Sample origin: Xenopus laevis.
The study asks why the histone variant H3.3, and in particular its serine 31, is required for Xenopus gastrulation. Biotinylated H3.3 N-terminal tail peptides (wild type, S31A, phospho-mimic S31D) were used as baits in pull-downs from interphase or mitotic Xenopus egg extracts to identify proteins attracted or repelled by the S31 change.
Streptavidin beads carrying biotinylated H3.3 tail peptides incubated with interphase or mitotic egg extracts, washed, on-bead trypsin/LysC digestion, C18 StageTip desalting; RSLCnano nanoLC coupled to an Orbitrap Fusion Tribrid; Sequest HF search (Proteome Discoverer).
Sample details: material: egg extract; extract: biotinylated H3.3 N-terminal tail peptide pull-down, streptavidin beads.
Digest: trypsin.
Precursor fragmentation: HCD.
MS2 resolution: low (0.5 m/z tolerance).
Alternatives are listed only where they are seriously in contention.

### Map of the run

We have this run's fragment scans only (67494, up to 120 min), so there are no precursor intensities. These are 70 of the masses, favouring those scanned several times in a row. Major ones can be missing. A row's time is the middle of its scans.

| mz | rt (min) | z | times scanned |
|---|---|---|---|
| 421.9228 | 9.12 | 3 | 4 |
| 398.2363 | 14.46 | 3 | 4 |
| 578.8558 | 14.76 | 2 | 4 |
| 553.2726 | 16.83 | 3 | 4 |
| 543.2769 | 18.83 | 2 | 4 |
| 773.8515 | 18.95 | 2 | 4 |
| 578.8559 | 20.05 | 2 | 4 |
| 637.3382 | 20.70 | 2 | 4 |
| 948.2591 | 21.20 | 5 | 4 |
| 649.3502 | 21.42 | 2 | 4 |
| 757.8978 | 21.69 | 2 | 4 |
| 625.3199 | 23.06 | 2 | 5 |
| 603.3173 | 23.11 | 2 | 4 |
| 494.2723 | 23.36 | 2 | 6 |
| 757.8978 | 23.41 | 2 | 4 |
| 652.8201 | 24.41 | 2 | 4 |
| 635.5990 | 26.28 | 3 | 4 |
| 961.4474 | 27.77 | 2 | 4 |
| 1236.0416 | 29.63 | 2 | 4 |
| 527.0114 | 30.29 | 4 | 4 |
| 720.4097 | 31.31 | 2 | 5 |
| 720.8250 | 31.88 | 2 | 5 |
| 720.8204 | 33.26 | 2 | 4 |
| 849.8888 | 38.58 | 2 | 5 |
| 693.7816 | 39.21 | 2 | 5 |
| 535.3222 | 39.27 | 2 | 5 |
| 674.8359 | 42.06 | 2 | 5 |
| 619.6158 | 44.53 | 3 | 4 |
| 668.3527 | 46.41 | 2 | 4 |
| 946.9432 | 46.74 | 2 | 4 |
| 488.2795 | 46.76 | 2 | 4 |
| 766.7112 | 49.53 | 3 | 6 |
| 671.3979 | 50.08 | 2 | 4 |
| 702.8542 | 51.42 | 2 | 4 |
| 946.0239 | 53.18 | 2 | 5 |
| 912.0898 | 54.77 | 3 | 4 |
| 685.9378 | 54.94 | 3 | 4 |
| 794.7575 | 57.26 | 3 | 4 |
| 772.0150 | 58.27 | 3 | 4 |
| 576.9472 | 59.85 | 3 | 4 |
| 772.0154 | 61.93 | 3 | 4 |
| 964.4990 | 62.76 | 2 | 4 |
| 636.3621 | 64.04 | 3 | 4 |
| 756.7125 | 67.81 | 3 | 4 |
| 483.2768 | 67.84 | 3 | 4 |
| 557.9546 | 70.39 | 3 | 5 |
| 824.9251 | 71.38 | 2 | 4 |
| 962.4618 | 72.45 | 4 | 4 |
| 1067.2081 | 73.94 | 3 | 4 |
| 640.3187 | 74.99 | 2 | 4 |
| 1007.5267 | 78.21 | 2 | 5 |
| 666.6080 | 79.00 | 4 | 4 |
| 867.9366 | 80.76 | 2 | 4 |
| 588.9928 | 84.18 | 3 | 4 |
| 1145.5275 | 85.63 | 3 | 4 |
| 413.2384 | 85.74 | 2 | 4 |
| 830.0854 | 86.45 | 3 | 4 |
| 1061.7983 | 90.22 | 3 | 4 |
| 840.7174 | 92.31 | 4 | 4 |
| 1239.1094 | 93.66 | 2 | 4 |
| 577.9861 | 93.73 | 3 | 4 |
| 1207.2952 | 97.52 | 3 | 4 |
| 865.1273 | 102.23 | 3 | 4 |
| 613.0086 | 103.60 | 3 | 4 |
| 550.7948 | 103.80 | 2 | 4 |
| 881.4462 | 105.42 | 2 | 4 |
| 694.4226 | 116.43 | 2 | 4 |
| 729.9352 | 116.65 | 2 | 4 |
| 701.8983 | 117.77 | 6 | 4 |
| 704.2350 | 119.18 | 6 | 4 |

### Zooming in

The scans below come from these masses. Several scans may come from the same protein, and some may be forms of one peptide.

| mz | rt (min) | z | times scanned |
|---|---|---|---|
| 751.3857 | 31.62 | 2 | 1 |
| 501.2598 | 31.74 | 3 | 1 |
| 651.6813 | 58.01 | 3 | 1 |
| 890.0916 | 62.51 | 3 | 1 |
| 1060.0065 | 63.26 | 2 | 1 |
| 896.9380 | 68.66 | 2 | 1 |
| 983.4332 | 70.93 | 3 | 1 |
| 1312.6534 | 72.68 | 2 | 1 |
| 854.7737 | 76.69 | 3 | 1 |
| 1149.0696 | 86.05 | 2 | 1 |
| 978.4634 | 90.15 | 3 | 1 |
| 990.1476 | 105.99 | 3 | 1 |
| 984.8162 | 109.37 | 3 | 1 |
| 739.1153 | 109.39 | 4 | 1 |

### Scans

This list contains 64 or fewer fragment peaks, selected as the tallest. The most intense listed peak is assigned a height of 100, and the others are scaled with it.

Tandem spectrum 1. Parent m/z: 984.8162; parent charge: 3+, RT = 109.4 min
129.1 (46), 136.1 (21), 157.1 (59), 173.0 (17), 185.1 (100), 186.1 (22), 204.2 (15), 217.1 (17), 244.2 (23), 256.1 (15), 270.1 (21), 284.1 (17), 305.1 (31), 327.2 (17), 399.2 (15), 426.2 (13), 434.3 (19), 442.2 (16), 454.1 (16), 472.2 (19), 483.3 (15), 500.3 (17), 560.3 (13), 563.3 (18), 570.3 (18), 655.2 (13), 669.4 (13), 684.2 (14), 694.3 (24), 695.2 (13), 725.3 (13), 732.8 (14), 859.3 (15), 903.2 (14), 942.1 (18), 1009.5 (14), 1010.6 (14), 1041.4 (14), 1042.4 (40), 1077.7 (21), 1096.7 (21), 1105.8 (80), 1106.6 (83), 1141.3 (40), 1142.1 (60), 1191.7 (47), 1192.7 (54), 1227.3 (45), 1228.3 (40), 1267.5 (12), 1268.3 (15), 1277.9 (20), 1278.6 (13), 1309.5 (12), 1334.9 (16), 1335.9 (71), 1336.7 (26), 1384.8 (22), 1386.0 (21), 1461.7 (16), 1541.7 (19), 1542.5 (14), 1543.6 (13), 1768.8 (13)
Peptide call: ALVDTATAGASLLNLCEKGDAMIMEETGK - confident, 99%
Protein: Proliferation-associated protein 2G4 (Pa2g4, Q7ZXR5)
Peak annotations: y1-H2O at 129.1; a2 at 157.1; b2 at 185.1; y2 at 204.2; a3 at 256.1; b3 at 284.1; y3 at 305.1; b4 at 399.2; y4 at 434.3; a5 at 472.2; b5 at 500.3; y5 at 563.3; y12++ or b7-NH3 at 655.2; y6 at 694.3; y6 isotope at 695.2; b8-H2O at 725.3; y9 at 1009.5; y19++ at 1041.4; y21++ at 1105.8; y22++ at 1141.3; y23++ at 1191.7; y24++ at 1227.3; y25++ at 1277.9; y12 at 1309.5; y26++ at 1334.9; y27++ at 1384.8; y14 at 1541.7; y14 isotope at 1542.5; y16 at 1768.8

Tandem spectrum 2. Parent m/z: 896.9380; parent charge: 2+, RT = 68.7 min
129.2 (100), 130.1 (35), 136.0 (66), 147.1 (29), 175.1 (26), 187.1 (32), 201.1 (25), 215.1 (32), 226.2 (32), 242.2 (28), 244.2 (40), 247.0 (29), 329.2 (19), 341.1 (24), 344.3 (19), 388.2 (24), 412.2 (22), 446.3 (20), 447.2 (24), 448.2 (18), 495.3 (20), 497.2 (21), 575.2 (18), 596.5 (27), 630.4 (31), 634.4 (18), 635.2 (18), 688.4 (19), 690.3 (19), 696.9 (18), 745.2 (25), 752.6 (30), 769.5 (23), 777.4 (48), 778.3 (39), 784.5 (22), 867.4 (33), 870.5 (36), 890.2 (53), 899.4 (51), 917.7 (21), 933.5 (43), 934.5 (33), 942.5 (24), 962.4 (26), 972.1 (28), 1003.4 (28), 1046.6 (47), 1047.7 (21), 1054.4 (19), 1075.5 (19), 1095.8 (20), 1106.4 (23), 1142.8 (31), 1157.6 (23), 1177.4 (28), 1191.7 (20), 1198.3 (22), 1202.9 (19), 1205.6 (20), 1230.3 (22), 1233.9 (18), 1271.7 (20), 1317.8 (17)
Peptide call: no reliable match

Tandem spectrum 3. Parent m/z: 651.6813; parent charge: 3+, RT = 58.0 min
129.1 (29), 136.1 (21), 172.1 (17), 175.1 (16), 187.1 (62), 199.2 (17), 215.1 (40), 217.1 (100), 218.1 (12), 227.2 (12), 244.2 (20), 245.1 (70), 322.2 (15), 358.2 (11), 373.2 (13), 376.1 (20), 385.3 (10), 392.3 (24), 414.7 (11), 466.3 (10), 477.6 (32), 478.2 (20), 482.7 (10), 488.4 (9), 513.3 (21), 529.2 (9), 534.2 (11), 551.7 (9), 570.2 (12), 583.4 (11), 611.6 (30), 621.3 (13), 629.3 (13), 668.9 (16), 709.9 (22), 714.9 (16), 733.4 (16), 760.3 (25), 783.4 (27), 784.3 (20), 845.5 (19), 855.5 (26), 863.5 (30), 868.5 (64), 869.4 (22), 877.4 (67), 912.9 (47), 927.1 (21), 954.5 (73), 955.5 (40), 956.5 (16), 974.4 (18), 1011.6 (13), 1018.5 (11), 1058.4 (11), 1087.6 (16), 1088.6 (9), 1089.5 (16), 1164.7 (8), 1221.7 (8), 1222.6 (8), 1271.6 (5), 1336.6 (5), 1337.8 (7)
Peptide call: MIMIQDGPLPTGADKPLR - confident, 99%
Protein: Far upstream element-binding protein 3 (fubp3.L, A0A8J1LFS0)
Peak annotations: y1 at 175.1; a2 at 217.1; b2-H2O at 227.2; b2 at 245.1; b3-H2O at 358.2; b3 at 376.1; y3 at 385.3; y9++ at 477.6; y4 at 513.3; y10++ at 534.2; y12++ at 611.6; y13++ at 668.9; y16++ at 855.5; b8-H2O at 868.5; b8-H2O isotope at 869.4; y9 at 954.5; y9 isotope at 955.5; y11 at 1164.7; y12 at 1221.7; y13 at 1336.6

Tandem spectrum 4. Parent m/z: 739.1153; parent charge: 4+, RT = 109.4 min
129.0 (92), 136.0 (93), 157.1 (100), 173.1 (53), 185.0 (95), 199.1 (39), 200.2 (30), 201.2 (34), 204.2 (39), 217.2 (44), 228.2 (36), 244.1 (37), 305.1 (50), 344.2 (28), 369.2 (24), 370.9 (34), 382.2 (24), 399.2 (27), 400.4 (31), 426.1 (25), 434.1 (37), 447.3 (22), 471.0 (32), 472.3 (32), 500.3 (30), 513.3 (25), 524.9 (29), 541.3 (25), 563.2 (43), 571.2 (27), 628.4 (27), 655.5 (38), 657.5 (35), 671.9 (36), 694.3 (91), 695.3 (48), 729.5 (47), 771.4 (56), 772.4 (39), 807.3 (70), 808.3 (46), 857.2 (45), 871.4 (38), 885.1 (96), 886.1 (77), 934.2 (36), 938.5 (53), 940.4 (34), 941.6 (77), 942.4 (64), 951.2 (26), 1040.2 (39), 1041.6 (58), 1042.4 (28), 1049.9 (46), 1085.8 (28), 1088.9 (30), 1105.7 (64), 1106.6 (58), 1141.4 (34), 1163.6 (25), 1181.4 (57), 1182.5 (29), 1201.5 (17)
Peptide call: ALVDTATAGASLLNLCEKGDAMIMEETGK selected as M+1 - confident, 99%
Protein: Proliferation-associated protein 2G4 (Pa2g4, Q7ZXR5)
Peak annotations: y1-H2O at 129.0; a2 at 157.1; b2 at 185.0; y2 at 204.2; y3 at 305.1; b4-NH3 at 382.2; b4 at 399.2; y4 at 434.1; b5 at 500.3; y5 at 563.2; b6 at 571.2; y6 at 694.3; y6 isotope at 695.3; y14++ at 771.4; y7 at 807.3; y7 isotope at 808.3; b10 at 871.4; y16++ at 885.1; y8 at 938.5; b11-H2O at 940.4; y17++ at 941.6; y19++ at 1041.6; y21++ at 1105.7; y22++ at 1141.4; y11 at 1181.4; y11 isotope at 1182.5

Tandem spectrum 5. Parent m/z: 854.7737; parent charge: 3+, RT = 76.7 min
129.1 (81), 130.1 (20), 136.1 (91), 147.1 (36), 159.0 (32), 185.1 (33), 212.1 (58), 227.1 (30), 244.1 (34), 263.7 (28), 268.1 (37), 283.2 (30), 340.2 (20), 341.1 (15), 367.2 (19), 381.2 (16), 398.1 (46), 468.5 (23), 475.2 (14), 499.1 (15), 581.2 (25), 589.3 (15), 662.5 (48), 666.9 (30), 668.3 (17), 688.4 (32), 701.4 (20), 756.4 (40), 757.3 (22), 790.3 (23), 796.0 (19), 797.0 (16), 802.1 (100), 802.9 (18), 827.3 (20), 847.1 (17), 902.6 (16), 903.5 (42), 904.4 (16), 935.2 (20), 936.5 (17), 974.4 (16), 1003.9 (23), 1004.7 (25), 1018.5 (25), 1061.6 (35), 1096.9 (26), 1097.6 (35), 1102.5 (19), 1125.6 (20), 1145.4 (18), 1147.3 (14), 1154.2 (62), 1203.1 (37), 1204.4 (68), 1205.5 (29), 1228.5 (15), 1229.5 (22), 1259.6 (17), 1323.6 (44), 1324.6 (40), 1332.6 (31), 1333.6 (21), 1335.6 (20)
Peptide call: ASPNADTTILFVKGEDFPANDIVK - confident, 99%
Protein: Translocon-associated protein subunit alpha (XELAEV_18031616mg, A0A974CPK5)
Peak annotations: y1-H2O at 129.1; y1 at 147.1; b2 at 159.0; y12++ at 666.9; y7 at 756.4; y7 isotope at 757.3; y14++ at 790.3; y22+++ at 802.1; y8 at 903.5; y8 isotope at 904.4; y18++ at 1003.9; y9 at 1018.5; y19++ at 1061.6; y20++ at 1096.9; b21++ at 1102.5; y21++ at 1154.2; y22++ at 1203.1; y11 at 1204.4; y11 isotope at 1205.5; y12 at 1332.6; y12 isotope at 1333.6

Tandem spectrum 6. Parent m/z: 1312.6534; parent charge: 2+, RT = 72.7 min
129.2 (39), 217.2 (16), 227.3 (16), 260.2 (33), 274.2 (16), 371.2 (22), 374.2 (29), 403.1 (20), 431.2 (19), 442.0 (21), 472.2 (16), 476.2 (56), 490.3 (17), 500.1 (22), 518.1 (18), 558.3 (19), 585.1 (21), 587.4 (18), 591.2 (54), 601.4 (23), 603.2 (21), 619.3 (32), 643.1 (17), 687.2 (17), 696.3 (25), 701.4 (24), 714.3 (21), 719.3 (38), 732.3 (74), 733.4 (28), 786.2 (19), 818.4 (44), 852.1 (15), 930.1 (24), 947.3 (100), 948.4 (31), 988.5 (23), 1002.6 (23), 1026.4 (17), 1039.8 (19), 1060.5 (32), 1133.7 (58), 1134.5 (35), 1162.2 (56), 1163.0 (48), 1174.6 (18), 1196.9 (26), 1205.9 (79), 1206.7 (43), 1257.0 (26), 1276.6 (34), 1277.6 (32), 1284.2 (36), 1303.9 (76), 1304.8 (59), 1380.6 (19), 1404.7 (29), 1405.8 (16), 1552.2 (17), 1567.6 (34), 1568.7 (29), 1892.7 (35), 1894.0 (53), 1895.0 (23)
Peptide call: ITSGPFEPDLYKSELEVQDSELK - confident, 99%
Protein: Proliferation-associated protein 2G4 (Pa2g4, Q7ZXR5)
Peak annotations: y2 at 260.2; a3 at 274.2; y3-H2O at 371.2; y4 at 476.2; y5 at 591.2; b6 at 603.2; y6-H2O at 701.4; b7-H2O at 714.3; y6 at 719.3; b7 at 732.3; b7 isotope at 733.4; y7 at 818.4; y8 at 947.3; y8 isotope at 948.4; y17-H2O++ at 1002.6; y9 at 1060.5; y19++ at 1133.7; y20++ at 1162.2; y21++ at 1205.9; y11 at 1276.6; y11 isotope at 1277.6; p-H2O++ at 1303.9; y12 at 1404.7; y12 isotope at 1405.8; y13 at 1567.6; y13 isotope at 1568.7; y16 at 1892.7

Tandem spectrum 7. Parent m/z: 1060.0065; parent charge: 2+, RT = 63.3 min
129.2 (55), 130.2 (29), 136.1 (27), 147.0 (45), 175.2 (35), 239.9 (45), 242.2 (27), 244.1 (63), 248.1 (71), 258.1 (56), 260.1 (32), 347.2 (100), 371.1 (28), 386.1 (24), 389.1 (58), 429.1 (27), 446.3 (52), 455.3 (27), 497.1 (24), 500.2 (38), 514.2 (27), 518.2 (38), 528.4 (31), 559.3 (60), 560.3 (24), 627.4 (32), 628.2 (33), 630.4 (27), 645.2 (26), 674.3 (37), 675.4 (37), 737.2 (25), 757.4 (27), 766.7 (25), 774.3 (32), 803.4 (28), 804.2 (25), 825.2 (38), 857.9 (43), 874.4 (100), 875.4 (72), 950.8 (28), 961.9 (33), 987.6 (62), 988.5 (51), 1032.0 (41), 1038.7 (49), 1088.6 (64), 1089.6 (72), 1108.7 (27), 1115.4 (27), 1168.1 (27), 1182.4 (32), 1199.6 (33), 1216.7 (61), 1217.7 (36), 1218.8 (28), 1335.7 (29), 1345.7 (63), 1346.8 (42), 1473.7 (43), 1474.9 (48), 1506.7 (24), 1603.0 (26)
Peptide call: SGDEEQQEQTIAEDLVVTK - confident, 99%
Protein: Proliferation-associated protein 2G4 (Pa2g4, Q7ZXR5)
Peak annotations: y1 at 147.0; y2 at 248.1; b3 at 260.1; y3 at 347.2; b4-H2O at 371.1; b4 at 389.1; y4 at 446.3; b5-H2O at 500.2; b5 at 518.2; y5 at 559.3; y5 isotope at 560.3; b6-H2O at 628.2; y6 at 674.3; b7-NH3 at 757.4; b7 at 774.3; y7 at 803.4; y8 at 874.4; y8 isotope at 875.4; y9 at 987.6; y10 at 1088.6; b10-NH3 at 1115.4; y11 at 1216.7; y11 isotope at 1217.7; y12 at 1345.7; y12 isotope at 1346.8; y13 at 1473.7; y13 isotope at 1474.9

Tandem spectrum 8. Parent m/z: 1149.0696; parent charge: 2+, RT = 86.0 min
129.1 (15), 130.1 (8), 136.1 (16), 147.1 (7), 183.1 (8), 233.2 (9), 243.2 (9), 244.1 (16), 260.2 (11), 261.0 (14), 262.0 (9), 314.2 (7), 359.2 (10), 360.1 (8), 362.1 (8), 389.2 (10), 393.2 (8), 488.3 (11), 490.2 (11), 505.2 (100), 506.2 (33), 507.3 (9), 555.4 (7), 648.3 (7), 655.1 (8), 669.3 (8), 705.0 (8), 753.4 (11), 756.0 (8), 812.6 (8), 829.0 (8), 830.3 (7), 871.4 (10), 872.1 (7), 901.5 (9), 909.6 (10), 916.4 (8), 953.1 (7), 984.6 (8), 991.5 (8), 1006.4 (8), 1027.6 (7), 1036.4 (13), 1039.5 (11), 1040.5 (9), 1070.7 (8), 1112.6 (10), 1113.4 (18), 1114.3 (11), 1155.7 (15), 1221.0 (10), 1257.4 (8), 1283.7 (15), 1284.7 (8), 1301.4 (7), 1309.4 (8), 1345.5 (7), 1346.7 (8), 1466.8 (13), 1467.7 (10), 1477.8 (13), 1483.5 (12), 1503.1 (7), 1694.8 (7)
Peptide call: TMEQINLALNEGNYSIPFNK selected as M+1 - probable, 85% or TMEQINLALN[+0.9840]EGNYSIPFNK - unlikely, 5%
The 1 Da shift has two readings: isotope or deamidation.
Protein: Elongation factor-like 1 (XELAEV_18018281mg, A0A974DCN9)
Peak annotations (best match): y1-H2O at 129.1; Y immonium at 136.1; y1 at 147.1; b2 at 233.2; y2-H2O at 243.2; y2-NH3 at 244.1; y2 at 261.0; b3 at 362.1; y4-NH3 at 488.3; b4 at 490.2; y4 at 505.2; y4 isotope at 506.2; b7 at 830.3; b8 at 901.5; y9 at 1039.5; b11 at 1257.4; y13 at 1466.8; y13 isotope at 1467.7

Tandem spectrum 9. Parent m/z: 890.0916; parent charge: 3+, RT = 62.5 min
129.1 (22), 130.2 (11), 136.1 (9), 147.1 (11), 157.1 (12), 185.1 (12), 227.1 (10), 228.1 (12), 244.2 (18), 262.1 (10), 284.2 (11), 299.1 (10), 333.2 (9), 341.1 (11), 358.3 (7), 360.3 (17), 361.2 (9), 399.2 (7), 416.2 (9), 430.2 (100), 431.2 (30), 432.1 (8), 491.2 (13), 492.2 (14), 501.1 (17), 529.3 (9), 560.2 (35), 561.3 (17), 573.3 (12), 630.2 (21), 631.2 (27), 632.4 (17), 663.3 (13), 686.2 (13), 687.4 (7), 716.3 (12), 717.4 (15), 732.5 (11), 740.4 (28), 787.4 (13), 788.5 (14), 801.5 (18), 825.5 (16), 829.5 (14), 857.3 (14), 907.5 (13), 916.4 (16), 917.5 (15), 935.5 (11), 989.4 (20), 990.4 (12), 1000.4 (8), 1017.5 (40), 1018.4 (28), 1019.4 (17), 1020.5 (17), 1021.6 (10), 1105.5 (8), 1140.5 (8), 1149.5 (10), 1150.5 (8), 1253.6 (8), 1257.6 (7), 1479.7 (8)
Peptide call: SRGDWNLSTPGSMQEINYTVPADK selected as M+2 - confident, 99%
Protein: a variant or close relative of Far upstream element-binding protein 3 (fubp3.L, A0A8J1LFS0)
Peak annotations: y1-H2O at 129.1; Y immonium at 136.1; y1 at 147.1; b2-NH3 at 227.1; b2 at 244.2; y2 at 262.1; b3-NH3 at 284.2; y3 at 333.2; b4-NH3 at 399.2; b4 at 416.2; y4 at 430.2; y4 isotope at 431.2; y5 at 529.3; y6 or b12++ at 630.2; b6 at 716.3; y15++ at 825.5; b7 at 829.5; y8 at 907.5; b8 at 916.4; b9-NH3 at 1000.4; b9 at 1017.5; b9 isotope at 1018.4; y10 at 1149.5; y10 isotope at 1150.5

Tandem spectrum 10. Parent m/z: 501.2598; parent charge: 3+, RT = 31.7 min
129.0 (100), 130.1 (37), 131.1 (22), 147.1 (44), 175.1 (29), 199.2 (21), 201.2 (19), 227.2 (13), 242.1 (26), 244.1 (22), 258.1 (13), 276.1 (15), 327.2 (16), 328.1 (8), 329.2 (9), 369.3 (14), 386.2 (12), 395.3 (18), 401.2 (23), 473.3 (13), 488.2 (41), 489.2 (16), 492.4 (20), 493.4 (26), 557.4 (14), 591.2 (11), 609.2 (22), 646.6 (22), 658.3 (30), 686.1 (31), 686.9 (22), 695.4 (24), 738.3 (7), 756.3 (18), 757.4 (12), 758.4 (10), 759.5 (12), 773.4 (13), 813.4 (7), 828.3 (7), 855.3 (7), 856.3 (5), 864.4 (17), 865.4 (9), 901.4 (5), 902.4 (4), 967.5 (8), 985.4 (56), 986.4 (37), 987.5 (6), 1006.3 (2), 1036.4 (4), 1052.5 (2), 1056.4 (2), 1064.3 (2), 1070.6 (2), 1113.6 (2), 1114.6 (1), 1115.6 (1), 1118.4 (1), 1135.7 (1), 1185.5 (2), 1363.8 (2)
Peptide call: IQFKPDDGLSPER - possible, 50% or IQFKPDDGISPER - possible, 50%
The sequence fits with Ile and with Leu.
Protein: Far upstream element-binding protein 3 (fubp3.L, A0A8J1LFS0)
Peak annotations (best match): y1 at 175.1; y3++ at 201.2; b2 at 242.1; y3 at 401.2; y4 at 488.2; y4 isotope at 489.2; y9++ at 493.4; y10++ at 557.4; b11-NH3++ or b11-H2O++ at 591.2; y6 at 658.3; y7-NH3 at 756.3; y7 at 773.4; b8 at 901.4; y9 at 985.4; y9 isotope at 986.4; y10 at 1113.6; y10 isotope at 1114.6

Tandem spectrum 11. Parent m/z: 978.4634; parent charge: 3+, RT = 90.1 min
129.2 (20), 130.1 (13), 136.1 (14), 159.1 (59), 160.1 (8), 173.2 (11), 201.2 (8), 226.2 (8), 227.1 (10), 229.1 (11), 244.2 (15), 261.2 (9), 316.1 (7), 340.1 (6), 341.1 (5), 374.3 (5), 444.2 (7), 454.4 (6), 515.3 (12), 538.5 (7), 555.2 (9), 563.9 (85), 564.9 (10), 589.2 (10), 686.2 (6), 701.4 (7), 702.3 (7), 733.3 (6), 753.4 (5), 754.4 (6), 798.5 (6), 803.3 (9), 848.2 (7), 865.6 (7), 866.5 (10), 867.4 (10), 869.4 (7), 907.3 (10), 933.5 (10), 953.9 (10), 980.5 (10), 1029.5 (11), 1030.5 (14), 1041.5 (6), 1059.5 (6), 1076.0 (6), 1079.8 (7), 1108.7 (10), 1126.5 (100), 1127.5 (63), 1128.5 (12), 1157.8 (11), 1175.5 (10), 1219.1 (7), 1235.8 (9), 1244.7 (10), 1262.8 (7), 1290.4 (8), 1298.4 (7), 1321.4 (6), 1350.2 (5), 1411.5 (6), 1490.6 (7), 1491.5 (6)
Peptide call: VEMGTSNQNDVDMSWIPPETLSQINK - probable, 90%
Protein: Translocon-associated protein subunit alpha (XELAEV_18031616mg, A0A974CPK5)
Peak annotations: W immonium at 159.1; a2 at 201.2; b2 at 229.1; y2-NH3 at 244.2; y2 at 261.2; y3 at 374.3; y9++ at 515.3; y10++ at 563.9; y5 at 589.2; b7-H2O at 701.4; y7 at 803.3; y9 at 1029.5; y10 at 1126.5; y10 isotope at 1127.5; b11 at 1175.5; b12 at 1290.4; b14-H2O at 1490.6

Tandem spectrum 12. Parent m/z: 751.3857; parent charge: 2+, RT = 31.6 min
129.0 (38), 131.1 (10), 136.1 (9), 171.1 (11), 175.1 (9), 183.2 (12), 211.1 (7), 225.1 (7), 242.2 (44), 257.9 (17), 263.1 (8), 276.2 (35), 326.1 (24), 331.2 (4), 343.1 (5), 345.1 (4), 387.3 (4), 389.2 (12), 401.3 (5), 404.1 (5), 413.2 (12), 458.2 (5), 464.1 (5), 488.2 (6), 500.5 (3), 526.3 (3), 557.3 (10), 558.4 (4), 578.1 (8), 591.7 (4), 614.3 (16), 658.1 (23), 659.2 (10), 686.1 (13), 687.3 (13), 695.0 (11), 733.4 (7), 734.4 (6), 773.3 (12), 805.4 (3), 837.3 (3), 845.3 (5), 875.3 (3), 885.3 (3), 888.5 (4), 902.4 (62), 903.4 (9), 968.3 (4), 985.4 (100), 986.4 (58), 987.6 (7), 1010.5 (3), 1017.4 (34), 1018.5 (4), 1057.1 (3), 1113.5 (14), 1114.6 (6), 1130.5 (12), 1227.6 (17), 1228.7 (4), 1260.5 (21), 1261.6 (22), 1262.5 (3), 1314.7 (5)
Peptide call: IQFKPDDGLSPER - possible, 50% or IQFKPDDGISPER - possible, 50%
The sequence fits with Ile and with Leu.
Protein: Far upstream element-binding protein 3 (fubp3.L, A0A8J1LFS0)
Peak annotations (best match): y1 at 175.1; b2-NH3 at 225.1; b2 at 242.2; y7++ at 387.3; b3 at 389.2; y3 at 401.3; y4 at 488.2; y10++ at 557.3; b5 at 614.3; y6 at 658.1; y6 isotope at 659.2; y12++ at 695.0; y7 at 773.3; y8 at 888.5; y9-NH3 at 968.3; y9 at 985.4; y9 isotope at 986.4; y10 at 1113.5; y10 isotope at 1114.6; y11 at 1260.5

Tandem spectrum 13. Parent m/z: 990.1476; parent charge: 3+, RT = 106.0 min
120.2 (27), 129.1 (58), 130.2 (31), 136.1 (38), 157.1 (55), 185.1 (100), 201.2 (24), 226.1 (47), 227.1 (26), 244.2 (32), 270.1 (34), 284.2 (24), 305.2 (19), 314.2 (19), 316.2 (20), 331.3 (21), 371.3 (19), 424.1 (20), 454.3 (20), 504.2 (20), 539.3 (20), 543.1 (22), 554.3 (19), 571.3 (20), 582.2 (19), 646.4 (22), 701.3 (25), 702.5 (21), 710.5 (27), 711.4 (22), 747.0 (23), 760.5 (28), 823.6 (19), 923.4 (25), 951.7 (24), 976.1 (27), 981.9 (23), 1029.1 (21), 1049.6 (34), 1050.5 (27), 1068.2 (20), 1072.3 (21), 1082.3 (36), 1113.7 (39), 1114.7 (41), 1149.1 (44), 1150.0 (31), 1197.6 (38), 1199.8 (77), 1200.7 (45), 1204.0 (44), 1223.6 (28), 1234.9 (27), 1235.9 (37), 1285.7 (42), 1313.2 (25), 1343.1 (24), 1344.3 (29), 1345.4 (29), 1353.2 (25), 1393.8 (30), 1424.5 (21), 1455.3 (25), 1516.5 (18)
Against scan 1, this peptide measures about 15.99 Da heavier. The peaks in common include that scan's b2, b3 and y3. Moved by the same mass, divided by the ion's charge: that scan's y6 to 710.5, y19++ to 1049.6, y21++ to 1113.7, y22++ to 1149.1, y23++ to 1199.8.
Peptide call: ALVDTATAGASLLNLCEKGDAMIM[+15.9949]EETGK - probable, 85%
Protein: Proliferation-associated protein 2G4 (Pa2g4, Q7ZXR5)
Peak annotations: y1-H2O at 129.1; a2 at 157.1; b2 at 185.1; b3 at 284.2; y3 at 305.2; a4 at 371.3; b6 at 571.3; y6 at 710.5; y7 at 823.6; y19++ at 1049.6; y21++ at 1113.7; y22++ at 1149.1; y11 at 1197.6; y23++ at 1199.8; b24++ at 1204.0; y25++ at 1285.7; y26++ at 1343.1; b15-H2O at 1393.8

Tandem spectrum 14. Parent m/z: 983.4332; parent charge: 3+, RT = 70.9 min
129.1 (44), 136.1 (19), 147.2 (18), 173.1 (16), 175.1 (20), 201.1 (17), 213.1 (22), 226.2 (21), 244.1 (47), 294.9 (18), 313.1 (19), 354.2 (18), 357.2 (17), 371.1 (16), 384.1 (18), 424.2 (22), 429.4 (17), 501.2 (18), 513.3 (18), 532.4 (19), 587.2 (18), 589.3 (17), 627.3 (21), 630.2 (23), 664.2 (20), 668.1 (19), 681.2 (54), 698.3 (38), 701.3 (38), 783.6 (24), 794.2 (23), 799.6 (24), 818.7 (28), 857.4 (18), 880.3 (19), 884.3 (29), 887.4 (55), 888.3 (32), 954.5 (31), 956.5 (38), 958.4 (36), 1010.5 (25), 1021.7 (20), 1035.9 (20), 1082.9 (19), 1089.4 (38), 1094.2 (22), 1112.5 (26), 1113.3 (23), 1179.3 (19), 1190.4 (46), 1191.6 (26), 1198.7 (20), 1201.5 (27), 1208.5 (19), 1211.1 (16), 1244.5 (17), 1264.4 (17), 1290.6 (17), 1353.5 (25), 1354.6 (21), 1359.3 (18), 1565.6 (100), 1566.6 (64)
Peptide call: QNQAANAPSQASSQPDYTMAWAEYYR - confident, 99%
Protein: Far upstream element-binding protein 3 (fubp3.L, A0A8J1LFS0)
Peak annotations: Y immonium at 136.1; y1 at 175.1; b3-NH3 at 354.2; b3 at 371.1; b4-H2O at 424.2; y3 at 501.2; b5 at 513.3; b6 at 627.3; y4 at 630.2; b7-NH3 at 681.2; b7 at 698.3; y5 at 701.3; y12++ at 783.6; b17++ at 880.3; y6 at 887.4; y6 isotope at 888.3; y7 at 958.4; b10 at 1010.5; y8 at 1089.4; y9 at 1190.4; y9 isotope at 1191.6; y10 at 1353.5; y10 isotope at 1354.6; y12 at 1565.6; y12 isotope at 1566.6

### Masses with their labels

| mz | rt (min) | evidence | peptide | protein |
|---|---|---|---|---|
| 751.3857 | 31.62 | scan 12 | IQFKPDDGLSPER (I or L uncertain) | fubp3.L |
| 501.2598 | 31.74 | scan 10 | IQFKPDDGLSPER (I or L uncertain) | fubp3.L |
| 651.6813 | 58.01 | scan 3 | MIMIQDGPLPTGADKPLR | fubp3.L |
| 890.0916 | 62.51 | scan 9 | SRGDWNLSTPGSMQEINYTVPADK selected as M+2 | a variant or close relative of fubp3.L |
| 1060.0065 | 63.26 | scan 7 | SGDEEQQEQTIAEDLVVTK | Pa2g4 |
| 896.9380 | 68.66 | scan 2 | no label | - |
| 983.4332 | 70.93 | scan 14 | QNQAANAPSQASSQPDYTMAWAEYYR | fubp3.L |
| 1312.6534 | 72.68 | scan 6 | ITSGPFEPDLYKSELEVQDSELK | Pa2g4 |
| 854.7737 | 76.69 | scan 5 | ASPNADTTILFVKGEDFPANDIVK | Translocon-associated protein subunit alpha (A0A974CPK5) |
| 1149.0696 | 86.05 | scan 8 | TMEQINLALNEGNYSIPFNK selected as M+1 | Elongation factor-like 1 (A0A974DCN9) |
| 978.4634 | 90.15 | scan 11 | VEMGTSNQNDVDMSWIPPETLSQINK | Translocon-associated protein subunit alpha (A0A974CPK5) |
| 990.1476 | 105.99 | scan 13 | ALVDTATAGASLLNLCEKGDAMIM[+15.9949]EETGK | Pa2g4 |
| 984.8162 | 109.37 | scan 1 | ALVDTATAGASLLNLCEKGDAMIMEETGK | Pa2g4 |
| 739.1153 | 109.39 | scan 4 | ALVDTATAGASLLNLCEKGDAMIMEETGK selected as M+1 | Pa2g4 |

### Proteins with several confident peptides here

- Scans 1, 4, 6, 7 and 13: 3 peptides of Proliferation-associated protein 2G4 (Pa2g4, Q7ZXR5). These scans cover residues 7-25, 39-67 and 338-360 of its 395 residues.
- Scans 3, 9, 10, 12 and 14: 4 peptides of Far upstream element-binding protein 3 (fubp3.L, A0A8J1LFS0) or of its close relatives.
- Scans 5 and 11: 2 peptides of Translocon-associated protein subunit alpha (XELAEV_18031616mg, A0A974CPK5). These scans cover residues 79-102 and 241-266 of its 286 residues.